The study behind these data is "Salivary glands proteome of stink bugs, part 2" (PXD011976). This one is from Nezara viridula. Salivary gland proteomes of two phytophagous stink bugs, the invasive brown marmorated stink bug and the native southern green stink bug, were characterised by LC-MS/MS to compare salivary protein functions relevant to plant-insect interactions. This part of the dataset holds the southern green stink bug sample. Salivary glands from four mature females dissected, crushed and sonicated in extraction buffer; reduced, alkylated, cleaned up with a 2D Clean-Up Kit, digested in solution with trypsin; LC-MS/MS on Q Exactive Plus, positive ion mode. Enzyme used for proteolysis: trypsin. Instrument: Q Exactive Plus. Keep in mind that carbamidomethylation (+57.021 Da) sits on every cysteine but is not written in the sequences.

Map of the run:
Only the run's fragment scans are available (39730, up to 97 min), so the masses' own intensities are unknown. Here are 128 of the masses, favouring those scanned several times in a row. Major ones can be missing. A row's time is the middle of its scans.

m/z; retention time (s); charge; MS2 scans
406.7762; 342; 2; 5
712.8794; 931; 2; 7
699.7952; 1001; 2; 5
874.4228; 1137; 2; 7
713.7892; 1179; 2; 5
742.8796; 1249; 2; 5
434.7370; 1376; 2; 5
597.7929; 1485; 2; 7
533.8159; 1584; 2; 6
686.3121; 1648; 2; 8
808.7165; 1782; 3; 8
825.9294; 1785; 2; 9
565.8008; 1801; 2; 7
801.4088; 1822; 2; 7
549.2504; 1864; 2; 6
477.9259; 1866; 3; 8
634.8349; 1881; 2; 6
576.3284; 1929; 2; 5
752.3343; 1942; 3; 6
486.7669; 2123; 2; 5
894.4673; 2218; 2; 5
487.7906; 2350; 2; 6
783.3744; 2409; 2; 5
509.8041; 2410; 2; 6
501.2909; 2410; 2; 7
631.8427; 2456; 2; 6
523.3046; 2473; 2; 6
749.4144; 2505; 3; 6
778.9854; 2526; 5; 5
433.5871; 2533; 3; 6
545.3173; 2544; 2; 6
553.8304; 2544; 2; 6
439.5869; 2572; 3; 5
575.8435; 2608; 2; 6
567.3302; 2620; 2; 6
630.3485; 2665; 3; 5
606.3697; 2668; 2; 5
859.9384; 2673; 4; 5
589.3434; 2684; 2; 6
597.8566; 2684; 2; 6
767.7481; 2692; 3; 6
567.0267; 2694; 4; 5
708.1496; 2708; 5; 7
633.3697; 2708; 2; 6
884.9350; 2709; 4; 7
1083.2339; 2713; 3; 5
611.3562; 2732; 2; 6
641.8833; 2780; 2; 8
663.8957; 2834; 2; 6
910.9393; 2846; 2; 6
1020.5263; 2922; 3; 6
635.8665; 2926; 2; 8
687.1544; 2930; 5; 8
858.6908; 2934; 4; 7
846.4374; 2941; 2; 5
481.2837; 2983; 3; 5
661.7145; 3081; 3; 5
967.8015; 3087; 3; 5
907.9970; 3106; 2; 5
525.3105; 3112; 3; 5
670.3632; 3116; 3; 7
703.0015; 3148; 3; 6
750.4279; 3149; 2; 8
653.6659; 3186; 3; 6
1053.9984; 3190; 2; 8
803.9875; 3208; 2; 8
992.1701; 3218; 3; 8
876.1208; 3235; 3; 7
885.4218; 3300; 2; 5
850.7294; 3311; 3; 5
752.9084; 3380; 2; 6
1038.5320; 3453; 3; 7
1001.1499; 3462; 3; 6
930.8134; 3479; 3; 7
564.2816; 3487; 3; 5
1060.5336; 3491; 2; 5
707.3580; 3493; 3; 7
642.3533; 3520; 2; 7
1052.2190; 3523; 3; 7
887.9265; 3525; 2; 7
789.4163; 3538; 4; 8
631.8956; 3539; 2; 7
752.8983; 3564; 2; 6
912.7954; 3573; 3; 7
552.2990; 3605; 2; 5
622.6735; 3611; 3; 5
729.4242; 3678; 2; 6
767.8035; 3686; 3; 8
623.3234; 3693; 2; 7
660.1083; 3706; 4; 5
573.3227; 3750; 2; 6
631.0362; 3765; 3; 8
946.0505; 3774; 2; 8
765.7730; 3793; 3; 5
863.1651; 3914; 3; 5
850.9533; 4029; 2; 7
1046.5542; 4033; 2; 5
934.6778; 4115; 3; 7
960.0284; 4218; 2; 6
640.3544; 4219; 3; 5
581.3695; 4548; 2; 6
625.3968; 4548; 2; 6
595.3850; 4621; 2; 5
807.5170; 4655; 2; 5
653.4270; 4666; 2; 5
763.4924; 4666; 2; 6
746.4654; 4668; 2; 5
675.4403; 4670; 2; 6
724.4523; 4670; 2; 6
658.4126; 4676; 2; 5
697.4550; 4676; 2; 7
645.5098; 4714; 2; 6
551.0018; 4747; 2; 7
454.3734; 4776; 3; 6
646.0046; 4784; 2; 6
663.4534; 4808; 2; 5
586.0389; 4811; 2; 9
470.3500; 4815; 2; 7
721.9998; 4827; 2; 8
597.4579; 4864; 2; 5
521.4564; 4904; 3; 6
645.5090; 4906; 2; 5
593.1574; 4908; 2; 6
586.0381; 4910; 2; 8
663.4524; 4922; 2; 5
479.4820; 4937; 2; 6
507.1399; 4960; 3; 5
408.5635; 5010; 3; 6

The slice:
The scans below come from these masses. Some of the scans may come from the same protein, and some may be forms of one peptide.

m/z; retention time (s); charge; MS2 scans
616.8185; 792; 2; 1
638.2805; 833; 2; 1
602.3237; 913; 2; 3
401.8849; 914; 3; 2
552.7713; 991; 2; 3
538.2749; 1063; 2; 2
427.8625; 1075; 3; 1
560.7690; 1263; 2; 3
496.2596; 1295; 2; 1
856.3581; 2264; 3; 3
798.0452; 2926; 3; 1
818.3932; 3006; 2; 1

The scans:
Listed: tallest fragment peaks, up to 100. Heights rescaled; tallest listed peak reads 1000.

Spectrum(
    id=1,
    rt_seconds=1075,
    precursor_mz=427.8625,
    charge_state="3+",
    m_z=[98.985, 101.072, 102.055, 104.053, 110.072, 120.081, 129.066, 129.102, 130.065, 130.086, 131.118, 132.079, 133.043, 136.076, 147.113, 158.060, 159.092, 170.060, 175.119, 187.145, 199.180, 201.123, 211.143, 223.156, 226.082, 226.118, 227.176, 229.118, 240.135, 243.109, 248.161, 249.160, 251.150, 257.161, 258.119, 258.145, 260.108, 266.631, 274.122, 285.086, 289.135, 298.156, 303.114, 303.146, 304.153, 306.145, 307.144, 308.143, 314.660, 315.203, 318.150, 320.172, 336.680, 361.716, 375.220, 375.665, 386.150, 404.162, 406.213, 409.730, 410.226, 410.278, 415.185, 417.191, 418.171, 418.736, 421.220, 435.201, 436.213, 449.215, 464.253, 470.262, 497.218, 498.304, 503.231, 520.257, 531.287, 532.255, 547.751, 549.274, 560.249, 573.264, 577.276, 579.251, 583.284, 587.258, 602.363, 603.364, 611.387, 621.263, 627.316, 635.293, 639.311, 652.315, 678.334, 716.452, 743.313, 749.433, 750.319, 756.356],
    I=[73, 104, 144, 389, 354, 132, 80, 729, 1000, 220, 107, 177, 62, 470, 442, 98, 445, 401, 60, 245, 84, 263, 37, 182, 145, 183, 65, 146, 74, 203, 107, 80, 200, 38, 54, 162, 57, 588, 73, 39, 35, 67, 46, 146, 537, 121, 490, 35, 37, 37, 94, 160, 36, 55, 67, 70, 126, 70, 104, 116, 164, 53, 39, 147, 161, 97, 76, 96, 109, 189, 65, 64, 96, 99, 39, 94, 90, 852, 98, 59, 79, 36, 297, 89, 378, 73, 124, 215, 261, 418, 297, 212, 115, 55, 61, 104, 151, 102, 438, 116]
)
Candidate: YREWDPQCK
Assignment confidence: 99%
Annotation: 101.07 [imm. Q]; 102.06 [imm. E]; 129.10 [y1-H2O]; 130.09 [y1-NH3]; 133.04 [imm. C(cam)]; 136.08 [imm. Y]; 147.11 [y1]; 159.09 [imm. W]; 258.12 [y4-NH3 2+]; 266.63 [y4 2+]; 289.14 [y2-H2O]; 303.15 [b2-NH3]; 307.14 [y2]; 318.15 [b4 2+]; 320.17 [b2]; 375.67 [b5 2+]; 386.15 [internal-PQC]; 415.19 [b6-H2O 2+]; 417.19 [y3-H2O]; 418.17 [y3-NH3]; 421.22 [a3]; 435.20 [y3]; 449.22 [b3]; 532.26 [y4]; 587.26 [internal-REWD]; 635.29 [b4]; 750.32 [b5]

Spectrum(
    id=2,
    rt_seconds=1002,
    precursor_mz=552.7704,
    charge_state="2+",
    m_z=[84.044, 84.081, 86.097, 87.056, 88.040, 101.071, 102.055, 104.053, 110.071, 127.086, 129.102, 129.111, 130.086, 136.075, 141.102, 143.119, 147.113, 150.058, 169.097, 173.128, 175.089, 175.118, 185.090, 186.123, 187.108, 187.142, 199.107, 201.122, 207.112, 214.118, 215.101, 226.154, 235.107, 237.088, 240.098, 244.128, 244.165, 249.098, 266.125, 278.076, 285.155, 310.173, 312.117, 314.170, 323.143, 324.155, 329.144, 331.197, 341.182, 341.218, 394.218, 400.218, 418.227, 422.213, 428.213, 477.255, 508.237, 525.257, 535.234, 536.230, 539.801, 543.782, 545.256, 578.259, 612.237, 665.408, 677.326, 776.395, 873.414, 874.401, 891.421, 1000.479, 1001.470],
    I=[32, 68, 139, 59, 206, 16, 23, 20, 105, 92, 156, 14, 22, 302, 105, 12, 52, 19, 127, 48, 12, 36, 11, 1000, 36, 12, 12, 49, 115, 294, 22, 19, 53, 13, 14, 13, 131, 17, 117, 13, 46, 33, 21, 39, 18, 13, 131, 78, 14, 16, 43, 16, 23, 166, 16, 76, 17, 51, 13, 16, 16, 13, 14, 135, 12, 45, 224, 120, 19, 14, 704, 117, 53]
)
Candidate: NVDVVCSSPK
Assignment confidence: 99%
Annotation: 84.08 [imm. K-NH3]; 87.06 [a1]; 88.04 [imm. D]; 129.10 [y1-H2O]; 130.09 [y1-NH3]; 147.11 [y1]; 185.09 [internal-SP]; 186.12 [a2]; 187.11 [internal-VD-CO]; 214.12 [b2]; 215.10 [internal-VD]; 226.15 [y2-H2O]; 244.17 [y2]; 312.12 [b3-NH3]; 314.17 [y3-NH3]; 329.14 [b3]; 331.20 [y3]; 400.22 [y4-H2O]; 418.23 [y4]; 428.21 [b4]; 578.26 [y5]; 677.33 [y6]; 776.40 [y7]; 873.41 [y8-H2O]; 874.40 [y8-NH3]; 891.42 [y8]

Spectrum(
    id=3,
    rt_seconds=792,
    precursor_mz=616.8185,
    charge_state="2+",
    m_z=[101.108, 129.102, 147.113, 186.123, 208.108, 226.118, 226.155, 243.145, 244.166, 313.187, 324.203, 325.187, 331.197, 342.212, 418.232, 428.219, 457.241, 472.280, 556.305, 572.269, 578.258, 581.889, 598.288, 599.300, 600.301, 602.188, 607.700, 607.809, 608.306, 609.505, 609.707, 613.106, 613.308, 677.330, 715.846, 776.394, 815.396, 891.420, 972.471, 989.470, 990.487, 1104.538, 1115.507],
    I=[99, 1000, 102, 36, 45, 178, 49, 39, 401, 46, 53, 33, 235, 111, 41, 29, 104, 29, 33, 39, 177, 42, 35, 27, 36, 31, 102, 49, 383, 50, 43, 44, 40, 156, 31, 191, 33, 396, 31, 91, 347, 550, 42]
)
Compared with scan 2, the neutral mass is about 128.10 Da heavier. The peaks in common include that scan's y1, y2, y3, y4, y5, y6, y7 and y8. Shifted by that mass: scan 2's b2 to 342.21 (b3 here), b3 to 457.24 (b4 here), b4 to 556.31 (b5 here).
Candidate: KNVDVVCSSPK
Assignment confidence: 99%
Annotation: 101.11 [a1]; 129.10 [y1-H2O]; 147.11 [y1]; 226.12 [b2-NH3]; 226.16 [y2-H2O]; 243.15 [b2]; 244.17 [y2]; 313.19 [y3-H2O]; 324.20 [b3-H2O]; 325.19 [b3-NH3]; 331.20 [y3]; 342.21 [b3]; 418.23 [y4]; 457.24 [b4]; 556.31 [b5]; 578.26 [y5]; 607.81 [parent-H2O 2+]; 608.31 [parent-NH3 2+]; 677.33 [y6]; 776.39 [y7]; 815.40 [b7]; 891.42 [y8]; 972.47 [y9-H2O]; 989.47 [b9]; 990.49 [y9]; 1104.54 [y10]

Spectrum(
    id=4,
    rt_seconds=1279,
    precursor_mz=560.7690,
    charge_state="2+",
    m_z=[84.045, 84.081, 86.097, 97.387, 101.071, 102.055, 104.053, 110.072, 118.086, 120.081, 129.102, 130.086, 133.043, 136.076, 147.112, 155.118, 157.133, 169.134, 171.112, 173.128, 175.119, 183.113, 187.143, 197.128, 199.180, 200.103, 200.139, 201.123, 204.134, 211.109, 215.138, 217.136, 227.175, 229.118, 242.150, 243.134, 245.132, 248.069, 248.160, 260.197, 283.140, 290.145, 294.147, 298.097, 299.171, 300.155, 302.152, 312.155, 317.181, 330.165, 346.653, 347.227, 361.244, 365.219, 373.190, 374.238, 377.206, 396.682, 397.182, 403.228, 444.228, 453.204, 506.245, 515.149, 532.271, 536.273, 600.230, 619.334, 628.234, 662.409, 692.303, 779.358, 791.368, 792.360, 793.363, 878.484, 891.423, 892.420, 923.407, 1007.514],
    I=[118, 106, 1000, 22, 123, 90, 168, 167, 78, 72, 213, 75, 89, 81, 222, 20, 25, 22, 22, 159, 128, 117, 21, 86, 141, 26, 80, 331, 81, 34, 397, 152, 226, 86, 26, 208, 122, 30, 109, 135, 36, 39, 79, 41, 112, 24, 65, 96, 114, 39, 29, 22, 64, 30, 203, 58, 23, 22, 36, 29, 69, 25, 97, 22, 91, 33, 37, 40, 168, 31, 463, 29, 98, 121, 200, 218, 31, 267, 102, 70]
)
Candidate: EVTVCEIDR
Assignment confidence: 99%
Annotation: 84.05 [imm. E-H2O]; 86.10 [imm. L/I]; 102.06 [a1]; 133.04 [imm. C(cam)]; 175.12 [y1]; 201.12 [a2]; 211.11 [b2-H2O]; 229.12 [b2]; 290.15 [y2]; 312.16 [b3-H2O]; 330.17 [b3]; 346.65 [y5 2+]; 403.23 [y3]; 532.27 [y4]; 692.30 [y5]; 791.37 [y6]; 892.42 [y7]

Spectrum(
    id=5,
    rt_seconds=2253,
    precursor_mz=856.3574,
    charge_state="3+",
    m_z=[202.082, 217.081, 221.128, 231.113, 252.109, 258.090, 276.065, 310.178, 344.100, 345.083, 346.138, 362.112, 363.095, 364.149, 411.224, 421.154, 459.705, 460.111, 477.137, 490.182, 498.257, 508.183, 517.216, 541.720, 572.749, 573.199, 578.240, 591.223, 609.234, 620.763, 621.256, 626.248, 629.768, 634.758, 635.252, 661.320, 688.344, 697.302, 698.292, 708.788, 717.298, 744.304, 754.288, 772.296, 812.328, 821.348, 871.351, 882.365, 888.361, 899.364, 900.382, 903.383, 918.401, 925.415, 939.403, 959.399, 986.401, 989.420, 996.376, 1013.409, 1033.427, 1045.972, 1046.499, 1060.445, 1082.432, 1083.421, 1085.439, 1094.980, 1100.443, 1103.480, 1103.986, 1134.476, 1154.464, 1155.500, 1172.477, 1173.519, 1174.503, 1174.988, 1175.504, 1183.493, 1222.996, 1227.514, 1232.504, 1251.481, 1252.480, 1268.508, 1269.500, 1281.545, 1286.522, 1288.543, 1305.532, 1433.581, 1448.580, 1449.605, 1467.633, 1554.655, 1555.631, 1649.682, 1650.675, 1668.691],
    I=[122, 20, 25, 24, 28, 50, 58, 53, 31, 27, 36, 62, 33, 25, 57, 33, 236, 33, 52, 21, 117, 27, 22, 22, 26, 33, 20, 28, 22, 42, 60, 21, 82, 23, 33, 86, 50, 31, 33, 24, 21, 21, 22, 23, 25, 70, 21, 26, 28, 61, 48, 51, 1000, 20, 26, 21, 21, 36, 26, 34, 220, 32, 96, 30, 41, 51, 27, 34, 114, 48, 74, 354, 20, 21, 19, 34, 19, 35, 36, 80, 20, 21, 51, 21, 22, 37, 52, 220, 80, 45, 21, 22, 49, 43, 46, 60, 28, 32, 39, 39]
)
Candidate: NSCDLTAHNSWFTDPCYSTYK
Assignment confidence: 99%
Annotation: 202.08 [b2]; 217.08 [internal-TD]; 252.11 [internal-HN]; 258.09 [internal-PC]; 276.07 [internal-CD]; 310.18 [y2]; 344.10 [b3-H2O]; 345.08 [b3-NH3]; 346.14 [internal-FTD-H2O]; 362.11 [b3]; 363.10 [internal-SCD]; 364.15 [internal-FTD]; 411.22 [y3]; 421.15 [internal-PCY]; 459.71 [y7 2+]; 460.11 [b4-NH3]; 477.14 [b4]; 498.26 [y4]; 508.18 [internal-PCYS]; 517.22 [y8 2+]; 541.72 [b10-H2O 2+]; 573.20 [b5-NH3]; 609.23 [internal-PCYST]; 634.76 [b11-H2O 2+]; 635.25 [b11-NH3 2+]; 661.32 [y5]; 708.79 [b12-NH3 2+]; 717.30 [b12 2+]; 744.30 [b7-H2O]; 772.30 [internal-PCYSTY]; 821.35 [y6]; 899.36 [b8]; 903.38 [y14 2+]; 918.40 [y7]; 989.42 [y16 2+]; 996.38 [b9-NH3]; 1013.41 [b9]; 1033.43 [y8]; 1045.97 [y17 2+]; 1082.43 [b10-H2O]; 1083.42 [b10-NH3]; 1100.44 [b10]; 1103.48 [y18 2+]; 1103.99 [y18 2+ isotope]; 1134.48 [y9]; 1174.99 [y19-NH3 2+]; 1183.49 [y19 2+]; 1268.51 [b11-H2O]; 1269.50 [b11-NH3]; 1281.55 [y10]; 1286.52 [b11]; 1433.58 [b12]; 1449.61 [y11-H2O]; 1467.63 [y11]; 1554.66 [y12]; 1650.68 [y13-H2O]; 1668.69 [y13]

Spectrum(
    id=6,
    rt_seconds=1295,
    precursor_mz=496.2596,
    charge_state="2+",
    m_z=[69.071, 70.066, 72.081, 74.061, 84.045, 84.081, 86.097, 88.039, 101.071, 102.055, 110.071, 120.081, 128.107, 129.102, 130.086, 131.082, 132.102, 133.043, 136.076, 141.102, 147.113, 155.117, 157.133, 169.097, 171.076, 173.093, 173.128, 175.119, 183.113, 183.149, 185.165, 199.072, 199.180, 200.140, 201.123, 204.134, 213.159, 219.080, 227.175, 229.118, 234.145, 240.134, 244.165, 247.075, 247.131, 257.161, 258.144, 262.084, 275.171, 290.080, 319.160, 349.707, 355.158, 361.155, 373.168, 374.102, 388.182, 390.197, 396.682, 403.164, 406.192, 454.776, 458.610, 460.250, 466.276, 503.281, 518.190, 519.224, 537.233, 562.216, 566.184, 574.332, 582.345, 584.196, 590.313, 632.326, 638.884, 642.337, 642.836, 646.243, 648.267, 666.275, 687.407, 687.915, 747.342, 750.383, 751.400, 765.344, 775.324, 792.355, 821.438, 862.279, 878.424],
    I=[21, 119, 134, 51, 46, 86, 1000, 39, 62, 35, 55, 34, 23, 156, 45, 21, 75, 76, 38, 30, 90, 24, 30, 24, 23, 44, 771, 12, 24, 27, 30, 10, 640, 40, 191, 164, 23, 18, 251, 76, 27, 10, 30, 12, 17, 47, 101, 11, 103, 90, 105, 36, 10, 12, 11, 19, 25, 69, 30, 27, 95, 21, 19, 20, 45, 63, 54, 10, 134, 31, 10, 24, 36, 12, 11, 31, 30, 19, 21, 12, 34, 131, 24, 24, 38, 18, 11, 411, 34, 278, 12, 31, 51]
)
Candidate: IIVEMSN[Deamidated]GK
Assignment confidence: 99%
Annotation: 72.08 [imm. V]; 84.05 [imm. E-H2O]; 84.08 [imm. K-NH3]; 86.10 [imm. L/I]; 102.06 [imm. E]; 129.10 [y1-H2O]; 130.09 [y1-NH3]; 147.11 [y1]; 185.17 [internal-IV-CO]; 199.18 [a2]; 201.12 [internal-VE-CO]; 204.13 [y2]; 213.16 [internal-IV]; 219.08 [internal-MS]; 227.18 [b2]; 229.12 [internal-VE]; 319.16 [y3]; 388.18 [y4-H2O]; 406.19 [y4]; 519.22 [y5-H2O]; 537.23 [y5]; 648.27 [y6-H2O]; 666.28 [y6]; 765.34 [y7]; 878.42 [y8]

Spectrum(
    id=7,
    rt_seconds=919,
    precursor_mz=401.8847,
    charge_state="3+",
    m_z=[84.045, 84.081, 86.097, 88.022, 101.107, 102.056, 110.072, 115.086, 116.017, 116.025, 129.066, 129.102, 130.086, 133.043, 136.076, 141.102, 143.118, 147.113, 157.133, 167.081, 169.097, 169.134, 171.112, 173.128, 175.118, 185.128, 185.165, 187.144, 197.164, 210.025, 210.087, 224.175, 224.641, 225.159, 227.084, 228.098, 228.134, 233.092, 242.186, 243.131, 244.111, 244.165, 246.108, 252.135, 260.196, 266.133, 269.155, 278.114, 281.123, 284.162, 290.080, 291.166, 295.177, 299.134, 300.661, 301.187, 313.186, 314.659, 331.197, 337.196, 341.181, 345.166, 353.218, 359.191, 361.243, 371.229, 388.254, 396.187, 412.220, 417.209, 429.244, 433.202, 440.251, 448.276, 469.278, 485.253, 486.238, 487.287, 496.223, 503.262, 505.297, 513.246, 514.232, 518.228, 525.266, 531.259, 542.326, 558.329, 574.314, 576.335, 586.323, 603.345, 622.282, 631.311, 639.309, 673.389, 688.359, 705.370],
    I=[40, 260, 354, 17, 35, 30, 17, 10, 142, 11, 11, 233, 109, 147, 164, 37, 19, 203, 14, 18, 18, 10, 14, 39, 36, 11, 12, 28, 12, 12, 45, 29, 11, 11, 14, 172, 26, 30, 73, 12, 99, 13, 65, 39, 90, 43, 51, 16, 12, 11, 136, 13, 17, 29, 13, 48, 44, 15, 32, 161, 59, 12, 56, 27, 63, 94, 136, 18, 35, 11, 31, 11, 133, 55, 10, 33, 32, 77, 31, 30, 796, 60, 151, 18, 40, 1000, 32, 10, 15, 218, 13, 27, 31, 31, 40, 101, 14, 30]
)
Candidate: KLECPAGSTIK
Assignment confidence: 99%
Annotation: 84.05 [imm. E-H2O]; 84.08 [imm. K-NH3]; 86.10 [imm. L/I]; 101.11 [a1]; 102.06 [imm. E]; 129.07 [internal-AG]; 129.10 [y1-H2O]; 130.09 [y1-NH3]; 133.04 [imm. C(cam)]; 141.10 [internal-PA-CO]; 147.11 [y1]; 169.10 [internal-PA]; 224.18 [b2-H2O]; 224.64 [y4 2+]; 225.16 [b2-NH3]; 228.10 [internal-GST-H2O]; 242.19 [b2]; 246.11 [internal-GST]; 260.20 [y2]; 266.13 [b4 2+]; 290.08 [internal-EC]; 314.66 [b5 2+]; 337.20 [y7 2+]; 353.22 [b3-H2O]; 359.19 [internal-GSTI]; 361.24 [y3]; 371.23 [b3]; 417.21 [y8 2+]; 448.28 [y4]; 487.29 [y5-H2O]; 503.26 [a4]; 505.30 [y5]; 513.25 [b4-H2O]; 514.23 [b4-NH3]; 531.26 [b4]; 558.33 [y6-H2O]; 576.34 [y6]; 673.39 [y7]

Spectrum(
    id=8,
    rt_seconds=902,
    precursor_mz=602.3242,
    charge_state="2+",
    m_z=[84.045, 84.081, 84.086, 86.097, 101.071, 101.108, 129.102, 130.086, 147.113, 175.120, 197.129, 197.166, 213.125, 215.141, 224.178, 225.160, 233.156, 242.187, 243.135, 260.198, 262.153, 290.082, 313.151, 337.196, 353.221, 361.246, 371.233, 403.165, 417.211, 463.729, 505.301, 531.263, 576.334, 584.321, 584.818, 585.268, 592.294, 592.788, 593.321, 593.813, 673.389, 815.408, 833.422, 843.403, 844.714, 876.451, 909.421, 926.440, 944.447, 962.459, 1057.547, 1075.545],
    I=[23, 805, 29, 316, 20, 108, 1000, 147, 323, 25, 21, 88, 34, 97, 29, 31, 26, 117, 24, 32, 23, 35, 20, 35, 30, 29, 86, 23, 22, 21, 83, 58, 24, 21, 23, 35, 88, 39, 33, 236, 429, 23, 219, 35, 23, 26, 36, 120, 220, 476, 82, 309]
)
The same neutral mass as scan 7, in a different charge state and at about the same time. The peaks in common include scan 7's y1, y2, y3, y5, y6, y7, y7 2+ and y8 2+.
Candidate: KLECPAGSTIK
Assignment confidence: 99%
Annotation: 84.05 [imm. E-H2O]; 84.08 [imm. K-NH3]; 86.10 [imm. L/I]; 101.11 [a1]; 129.10 [y1-H2O]; 130.09 [y1-NH3]; 147.11 [y1]; 197.13 [internal-TI-H2O]; 215.14 [internal-TI]; 224.18 [b2-H2O]; 225.16 [b2-NH3]; 242.19 [b2]; 243.14 [internal-LE]; 260.20 [y2]; 290.08 [internal-EC]; 313.15 [internal-PAGS]; 337.20 [y7 2+]; 353.22 [b3-H2O]; 361.25 [y3]; 371.23 [b3]; 403.17 [internal-LEC]; 417.21 [y8 2+]; 463.73 [b9-H2O 2+]; 505.30 [y5]; 531.26 [b4]; 576.33 [y6]; 593.32 [parent-H2O 2+]; 593.81 [parent-NH3 2+]; 673.39 [y7]; 815.41 [y8-H2O]; 833.42 [y8]; 843.40 [b8]; 926.44 [b9-H2O]; 944.45 [b9]; 962.46 [y9]; 1057.55 [b10]; 1075.55 [y10]

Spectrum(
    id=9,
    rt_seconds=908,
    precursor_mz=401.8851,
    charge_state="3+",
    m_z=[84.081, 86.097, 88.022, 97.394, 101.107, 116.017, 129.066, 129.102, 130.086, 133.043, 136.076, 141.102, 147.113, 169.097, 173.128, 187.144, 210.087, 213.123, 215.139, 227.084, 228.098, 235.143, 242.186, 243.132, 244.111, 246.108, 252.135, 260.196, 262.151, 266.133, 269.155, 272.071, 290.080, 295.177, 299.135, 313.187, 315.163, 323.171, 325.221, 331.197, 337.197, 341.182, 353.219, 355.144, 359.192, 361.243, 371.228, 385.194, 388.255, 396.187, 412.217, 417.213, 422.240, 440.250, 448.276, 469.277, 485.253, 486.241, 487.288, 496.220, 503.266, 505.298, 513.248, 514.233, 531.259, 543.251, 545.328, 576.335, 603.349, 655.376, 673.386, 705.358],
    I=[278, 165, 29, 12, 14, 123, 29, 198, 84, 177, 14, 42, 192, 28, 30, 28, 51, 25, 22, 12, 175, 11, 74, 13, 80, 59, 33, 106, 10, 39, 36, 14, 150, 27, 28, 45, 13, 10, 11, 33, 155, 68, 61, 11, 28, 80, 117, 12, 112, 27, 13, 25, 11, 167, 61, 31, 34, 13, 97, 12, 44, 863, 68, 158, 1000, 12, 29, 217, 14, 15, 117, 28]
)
The same neutral mass as scan 8, in a different charge state and at about the same time. The peaks in common include that scan's y1, y2, y3, y5, y6, y7, y7 2+ and y8 2+.
Candidate: KLECPAGSTIK
Assignment confidence: 99%
Annotation: 84.08 [imm. K-NH3]; 86.10 [imm. L/I]; 101.11 [a1]; 129.07 [internal-AG]; 129.10 [y1-H2O]; 130.09 [y1-NH3]; 133.04 [imm. C(cam)]; 141.10 [internal-PA-CO]; 147.11 [y1]; 169.10 [internal-PA]; 187.14 [internal-TI-CO]; 215.14 [internal-TI]; 228.10 [internal-GST-H2O]; 242.19 [b2]; 243.13 [internal-LE]; 246.11 [internal-GST]; 260.20 [y2]; 266.13 [b4 2+]; 272.07 [internal-EC-H2O]; 290.08 [internal-EC]; 337.20 [y7 2+]; 353.22 [b3-H2O]; 359.19 [internal-GSTI]; 361.24 [y3]; 371.23 [b3]; 417.21 [y8 2+]; 448.28 [y4]; 487.29 [y5-H2O]; 503.27 [a4]; 505.30 [y5]; 513.25 [b4-H2O]; 514.23 [b4-NH3]; 531.26 [b4]; 576.34 [y6]; 655.38 [y7-H2O]; 673.39 [y7]

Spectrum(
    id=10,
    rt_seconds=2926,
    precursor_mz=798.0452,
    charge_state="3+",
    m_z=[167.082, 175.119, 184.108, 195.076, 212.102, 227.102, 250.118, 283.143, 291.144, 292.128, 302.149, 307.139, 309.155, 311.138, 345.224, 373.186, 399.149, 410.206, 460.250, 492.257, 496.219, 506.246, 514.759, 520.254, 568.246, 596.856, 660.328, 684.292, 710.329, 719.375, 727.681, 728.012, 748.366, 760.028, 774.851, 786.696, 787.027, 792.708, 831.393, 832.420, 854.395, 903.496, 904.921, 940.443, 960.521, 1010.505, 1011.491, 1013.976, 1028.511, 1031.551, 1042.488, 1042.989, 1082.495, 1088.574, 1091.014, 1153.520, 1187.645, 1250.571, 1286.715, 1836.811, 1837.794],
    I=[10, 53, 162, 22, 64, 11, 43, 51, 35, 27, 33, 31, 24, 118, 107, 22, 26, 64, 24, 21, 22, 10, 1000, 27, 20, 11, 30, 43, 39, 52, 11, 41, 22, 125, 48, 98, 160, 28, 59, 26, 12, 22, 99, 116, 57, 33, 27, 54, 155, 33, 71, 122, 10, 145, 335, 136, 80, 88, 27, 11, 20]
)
Candidate: NPPGFAFIEFEDPRDAEDAVR
Assignment confidence: 99%
Annotation: 175.12 [y1]; 184.11 [a2]; 195.08 [b2-NH3]; 212.10 [b2]; 291.14 [b3-H2O]; 292.13 [b3-NH3]; 302.15 [internal-PGF]; 309.16 [b3]; 345.22 [y3]; 373.19 [internal-PGFA]; 460.25 [y4]; 496.22 [b5-NH3]; 506.25 [y9-NH3 2+]; 514.76 [y9 2+]; 520.25 [internal-PGFAF]; 660.33 [y6]; 684.29 [internal-PRDAED]; 710.33 [y12 2+]; 727.68 [y19 3+]; 760.03 [y20 3+]; 774.85 [y13 2+]; 831.39 [y14 2+]; 904.92 [y15 2+]; 940.44 [y16 2+]; 1010.51 [y9-H2O]; 1011.49 [y9-NH3]; 1013.98 [y17 2+]; 1028.51 [y9]; 1042.49 [y18 2+]; 1042.99 [y18 2+ isotope]; 1082.50 [y19-NH3 2+]; 1091.01 [y19 2+]

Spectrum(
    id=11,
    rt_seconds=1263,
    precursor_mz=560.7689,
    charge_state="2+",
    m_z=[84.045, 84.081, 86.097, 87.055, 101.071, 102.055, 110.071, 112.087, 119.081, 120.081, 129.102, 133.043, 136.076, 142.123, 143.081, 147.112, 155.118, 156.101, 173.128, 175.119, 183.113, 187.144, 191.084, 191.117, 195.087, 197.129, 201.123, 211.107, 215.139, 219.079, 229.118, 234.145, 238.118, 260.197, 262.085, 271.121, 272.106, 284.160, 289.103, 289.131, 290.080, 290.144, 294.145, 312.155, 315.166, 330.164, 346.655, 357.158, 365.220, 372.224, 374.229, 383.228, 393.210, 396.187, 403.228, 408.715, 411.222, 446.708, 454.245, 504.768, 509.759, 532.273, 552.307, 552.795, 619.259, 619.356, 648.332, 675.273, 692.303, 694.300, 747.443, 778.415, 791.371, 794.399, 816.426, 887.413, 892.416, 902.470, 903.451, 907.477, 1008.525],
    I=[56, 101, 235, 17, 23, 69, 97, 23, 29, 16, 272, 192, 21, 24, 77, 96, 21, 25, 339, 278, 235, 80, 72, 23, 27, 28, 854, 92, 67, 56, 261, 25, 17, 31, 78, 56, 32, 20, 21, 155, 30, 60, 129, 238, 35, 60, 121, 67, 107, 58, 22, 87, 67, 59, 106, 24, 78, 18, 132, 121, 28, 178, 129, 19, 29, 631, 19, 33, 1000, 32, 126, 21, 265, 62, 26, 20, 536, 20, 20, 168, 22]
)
The same precursor as scan 4 and at about the same time. Shared peaks include that scan's y1, y2, y3, y4, y5, y5 2+, y6 and y7.
Candidate: EVTVCEIDR
Assignment confidence: 99%
Annotation: 84.05 [imm. E-H2O]; 86.10 [imm. L/I]; 102.06 [a1]; 112.09 [imm. R-NH3]; 133.04 [imm. C(cam)]; 175.12 [y1]; 201.12 [a2]; 211.11 [b2-H2O]; 229.12 [b2]; 262.09 [internal-CE-CO]; 290.08 [internal-CE]; 290.14 [y2]; 312.16 [b3-H2O]; 330.16 [b3]; 346.66 [y5 2+]; 396.19 [y6 2+]; 403.23 [y3]; 411.22 [b4-H2O]; 446.71 [y7 2+]; 532.27 [y4]; 675.27 [y5-NH3]; 692.30 [y5]; 791.37 [y6]; 892.42 [y7]

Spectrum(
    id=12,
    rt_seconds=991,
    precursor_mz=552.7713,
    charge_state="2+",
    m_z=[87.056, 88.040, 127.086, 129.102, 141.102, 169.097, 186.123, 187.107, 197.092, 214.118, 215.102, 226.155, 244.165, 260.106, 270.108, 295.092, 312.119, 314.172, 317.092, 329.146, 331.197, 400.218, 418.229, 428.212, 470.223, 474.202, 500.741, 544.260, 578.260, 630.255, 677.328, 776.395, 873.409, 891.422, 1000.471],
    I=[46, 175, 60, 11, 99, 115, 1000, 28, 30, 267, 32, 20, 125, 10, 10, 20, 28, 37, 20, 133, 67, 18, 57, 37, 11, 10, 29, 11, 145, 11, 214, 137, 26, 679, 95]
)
The same precursor as scan 2 and at about the same time. Recurring here: that scan's b4, y2, y3, y4, y5, y6, y7 and y8.
Candidate: NVDVVCSSPK
Assignment confidence: 99%
Annotation: 87.06 [a1]; 88.04 [imm. D]; 129.10 [y1-H2O]; 186.12 [a2]; 187.11 [internal-VD-CO]; 197.09 [b2-NH3]; 214.12 [b2]; 215.10 [internal-VD]; 226.16 [y2-H2O]; 244.17 [y2]; 260.11 [internal-VC]; 312.12 [b3-NH3]; 314.17 [y3-NH3]; 329.15 [b3]; 331.20 [y3]; 400.22 [y4-H2O]; 418.23 [y4]; 428.21 [b4]; 474.20 [internal-DVVC]; 544.26 [parent-NH3 2+]; 578.26 [y5]; 677.33 [y6]; 776.40 [y7]; 873.41 [y8-H2O]; 891.42 [y8]

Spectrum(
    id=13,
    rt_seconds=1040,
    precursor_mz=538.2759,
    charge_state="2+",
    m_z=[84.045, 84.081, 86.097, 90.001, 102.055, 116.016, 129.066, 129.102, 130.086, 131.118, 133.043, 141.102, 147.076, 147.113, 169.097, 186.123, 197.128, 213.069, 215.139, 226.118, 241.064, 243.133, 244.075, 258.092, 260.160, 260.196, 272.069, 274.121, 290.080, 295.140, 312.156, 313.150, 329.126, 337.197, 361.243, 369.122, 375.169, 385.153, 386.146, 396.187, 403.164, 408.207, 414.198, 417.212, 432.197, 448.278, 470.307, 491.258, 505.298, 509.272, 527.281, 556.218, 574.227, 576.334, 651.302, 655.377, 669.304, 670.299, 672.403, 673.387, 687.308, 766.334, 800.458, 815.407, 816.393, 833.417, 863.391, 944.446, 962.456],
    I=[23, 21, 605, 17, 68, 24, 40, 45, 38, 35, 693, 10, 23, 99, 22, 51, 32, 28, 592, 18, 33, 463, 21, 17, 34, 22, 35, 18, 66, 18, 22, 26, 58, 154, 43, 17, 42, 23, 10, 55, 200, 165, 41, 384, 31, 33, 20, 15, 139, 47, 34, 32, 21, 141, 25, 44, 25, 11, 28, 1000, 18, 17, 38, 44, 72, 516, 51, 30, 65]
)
Compared with scan 7, the neutral mass is about 128.10 Da lighter. The peaks in common include scan 7's y2, y3, y4, y5, y6, y7, y7 2+ and y8 2+. Moved by the same mass: that scan's b3 to 243.13 (b2 here), b4 to 403.16 (b3 here).
Candidate: LECPAGSTIK
Assignment confidence: 99%
Annotation: 84.05 [imm. E-H2O]; 84.08 [imm. K-NH3]; 86.10 [imm. L/I]; 102.06 [imm. E]; 129.07 [internal-AG]; 129.10 [y1-H2O]; 130.09 [y1-NH3]; 133.04 [imm. C(cam)]; 141.10 [internal-PA-CO]; 147.11 [y1]; 169.10 [internal-PA]; 215.14 [a2]; 226.12 [internal-PAG]; 243.13 [b2]; 258.09 [internal-CP]; 260.20 [y2]; 272.07 [internal-EC-H2O]; 290.08 [internal-EC]; 313.15 [internal-PAGS]; 329.13 [internal-CPA]; 337.20 [y7 2+]; 361.24 [y3]; 375.17 [a3]; 385.15 [b3-H2O]; 386.15 [internal-CPAG]; 403.16 [b3]; 408.21 [y8-H2O 2+]; 414.20 [internal-PAGST]; 417.21 [y8 2+]; 448.28 [y4]; 505.30 [y5]; 527.28 [internal-PAGSTI]; 576.33 [y6]; 655.38 [y7-H2O]; 673.39 [y7]; 815.41 [y8-H2O]; 816.39 [y8-NH3]; 833.42 [y8]; 944.45 [y9-H2O]; 962.46 [y9]

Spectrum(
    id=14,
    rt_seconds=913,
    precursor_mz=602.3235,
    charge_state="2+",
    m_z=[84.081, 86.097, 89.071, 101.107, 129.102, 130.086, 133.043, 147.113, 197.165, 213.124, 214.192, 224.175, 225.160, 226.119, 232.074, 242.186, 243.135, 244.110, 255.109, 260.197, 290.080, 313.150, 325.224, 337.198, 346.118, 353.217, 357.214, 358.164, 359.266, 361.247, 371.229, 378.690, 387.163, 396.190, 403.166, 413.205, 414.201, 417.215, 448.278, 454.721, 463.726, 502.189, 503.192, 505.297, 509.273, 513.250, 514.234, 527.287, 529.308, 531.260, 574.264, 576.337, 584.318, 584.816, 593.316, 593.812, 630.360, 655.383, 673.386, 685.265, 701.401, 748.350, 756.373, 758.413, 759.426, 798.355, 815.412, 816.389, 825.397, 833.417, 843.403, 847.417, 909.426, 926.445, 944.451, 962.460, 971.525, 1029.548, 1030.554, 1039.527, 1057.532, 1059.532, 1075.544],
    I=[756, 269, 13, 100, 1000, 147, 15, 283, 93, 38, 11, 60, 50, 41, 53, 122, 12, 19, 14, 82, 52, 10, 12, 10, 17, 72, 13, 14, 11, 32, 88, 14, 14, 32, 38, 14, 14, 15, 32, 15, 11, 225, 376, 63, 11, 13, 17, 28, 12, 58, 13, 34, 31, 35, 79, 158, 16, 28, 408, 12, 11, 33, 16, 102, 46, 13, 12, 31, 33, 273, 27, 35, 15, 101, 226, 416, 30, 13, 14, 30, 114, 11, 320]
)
The same neutral mass as scan 7, in a different charge state and at about the same time. Shared peaks include scan 7's y2, y3, y4, y5, y6, y7, y7 2+ and y8 2+.
Candidate: KLECPAGSTIK
Assignment confidence: 99%
Annotation: 84.08 [imm. K-NH3]; 86.10 [imm. L/I]; 101.11 [a1]; 129.10 [y1-H2O]; 130.09 [y1-NH3]; 133.04 [imm. C(cam)]; 147.11 [y1]; 214.19 [a2]; 224.18 [b2-H2O]; 225.16 [b2-NH3]; 226.12 [internal-PAG]; 242.19 [b2]; 243.14 [internal-LE]; 260.20 [y2]; 290.08 [internal-EC]; 313.15 [internal-PAGS]; 337.20 [y7 2+]; 353.22 [b3-H2O]; 361.25 [y3]; 371.23 [b3]; 378.69 [b7 2+]; 403.17 [internal-LEC]; 413.21 [b8-H2O 2+]; 414.20 [internal-PAGST]; 417.22 [y8 2+]; 448.28 [y4]; 463.73 [b9-H2O 2+]; 505.30 [y5]; 513.25 [b4-H2O]; 514.23 [b4-NH3]; 531.26 [b4]; 576.34 [y6]; 593.32 [parent-H2O 2+]; 593.81 [parent-NH3 2+]; 655.38 [y7-H2O]; 673.39 [y7]; 756.37 [b7]; 815.41 [y8-H2O]; 816.39 [y8-NH3]; 825.40 [b8-H2O]; 833.42 [y8]; 843.40 [b8]; 926.45 [b9-H2O]; 944.45 [b9]; 962.46 [y9]; 1039.53 [b10-H2O]; 1057.53 [b10]; 1075.54 [y10]

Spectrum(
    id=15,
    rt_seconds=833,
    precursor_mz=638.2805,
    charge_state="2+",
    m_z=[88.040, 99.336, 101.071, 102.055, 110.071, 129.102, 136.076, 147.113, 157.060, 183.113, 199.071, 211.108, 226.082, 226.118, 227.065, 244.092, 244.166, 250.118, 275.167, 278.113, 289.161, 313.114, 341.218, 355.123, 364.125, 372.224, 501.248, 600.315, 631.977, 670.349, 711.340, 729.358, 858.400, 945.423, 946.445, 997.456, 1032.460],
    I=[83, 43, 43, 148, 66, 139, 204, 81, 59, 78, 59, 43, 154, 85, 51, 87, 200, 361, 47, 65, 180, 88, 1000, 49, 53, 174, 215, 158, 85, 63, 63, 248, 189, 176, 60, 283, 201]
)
Candidate: ENSSEEVCPPK
Assignment confidence: 99%
Annotation: 102.06 [a1]; 129.10 [y1-H2O]; 147.11 [y1]; 226.08 [b2-H2O]; 227.07 [b2-NH3]; 244.09 [b2]; 244.17 [y2]; 313.11 [b3-H2O]; 341.22 [y3]; 501.25 [y4]; 600.32 [y5]; 711.34 [y6-H2O]; 729.36 [y6]; 858.40 [y7]; 945.42 [y8]; 1032.46 [y9]

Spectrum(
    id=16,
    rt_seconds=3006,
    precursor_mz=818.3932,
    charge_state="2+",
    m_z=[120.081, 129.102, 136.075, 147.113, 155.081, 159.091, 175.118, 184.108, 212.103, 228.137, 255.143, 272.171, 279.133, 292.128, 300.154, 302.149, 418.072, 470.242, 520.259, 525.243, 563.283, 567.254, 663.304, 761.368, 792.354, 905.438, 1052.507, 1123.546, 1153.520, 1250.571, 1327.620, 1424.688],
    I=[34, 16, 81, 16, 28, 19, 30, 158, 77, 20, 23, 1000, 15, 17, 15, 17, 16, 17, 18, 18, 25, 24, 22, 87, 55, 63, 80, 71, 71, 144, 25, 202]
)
Relative to scan 10, the neutral mass is about 756.34 Da lighter. Shared peaks include scan 10's b2 and y1. Shifted by that mass: scan 10's y9 to 272.17 (y2 here).
Candidate: NPPGFAFIEFEDPR
Assignment confidence: 99%
Annotation: 120.08 [imm. F]; 155.08 [internal-PG]; 175.12 [y1]; 184.11 [a2]; 212.10 [b2]; 255.14 [y2-NH3]; 272.17 [y2]; 292.13 [b3-NH3]; 302.15 [internal-PGF]; 470.24 [internal-PPGFA]; 567.25 [b6-NH3]; 663.30 [y5]; 761.37 [y13 2+]; 792.35 [y6]; 905.44 [y7]; 1052.51 [y8]; 1123.55 [y9]; 1327.62 [y11]; 1424.69 [y12]

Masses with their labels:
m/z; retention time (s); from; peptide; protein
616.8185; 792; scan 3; KNVDVVCSSPK; SUEL-type lectin domain-containing protein (A0A9P0EDJ1)
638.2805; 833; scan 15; ENSSEEVCPPK; SUEL-type lectin domain-containing protein (A0A9P0EDJ1)
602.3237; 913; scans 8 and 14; KLECPAGSTIK; SUEL-type lectin domain-containing protein (A0A9P0EDJ1)
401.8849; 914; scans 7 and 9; KLECPAGSTIK; SUEL-type lectin domain-containing protein (A0A9P0EDJ1)
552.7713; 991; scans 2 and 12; NVDVVCSSPK; SUEL-type lectin domain-containing protein (A0A9P0EDJ1)
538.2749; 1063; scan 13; LECPAGSTIK; SUEL-type lectin domain-containing protein (A0A9P0EDJ1)
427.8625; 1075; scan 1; YREWDPQCK; RRM domain-containing protein (A0A9P0HG39)
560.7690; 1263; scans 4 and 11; EVTVCEIDR; SUEL-type lectin domain-containing protein (A0A9P0EDJ1)
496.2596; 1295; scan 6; IIVEMSN[Deamidated]GK; RRM domain-containing protein (A0A9P0HG39)
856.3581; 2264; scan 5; NSCDLTAHNSWFTDPCYSTYK; SUEL-type lectin domain-containing protein (A0A9P0EDJ1)
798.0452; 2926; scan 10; NPPGFAFIEFEDPRDAEDAVR; RRM domain-containing protein (A0A9P0HG39)
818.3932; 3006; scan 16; NPPGFAFIEFEDPR; RRM domain-containing protein (A0A9P0HG39)

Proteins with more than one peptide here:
- Scans 1, 6, 10 and 16: 4 peptides of RRM domain-containing protein (NEZAVI_LOCUS10256, A0A9P0HG39). These scans cover residues 4-12, 45-65 and 77-85 of its 308 residues.
- Scans 2, 3, 4, 5, 7, 8, 9, 11, 12, 13, 14 and 15: 7 peptides of SUEL-type lectin domain-containing protein (NEZAVI_LOCUS4999, A0A9P0EDJ1). These scans cover residues 19-29, 36-44, 46-56, 77-87 and 100-120 of its 130 residues.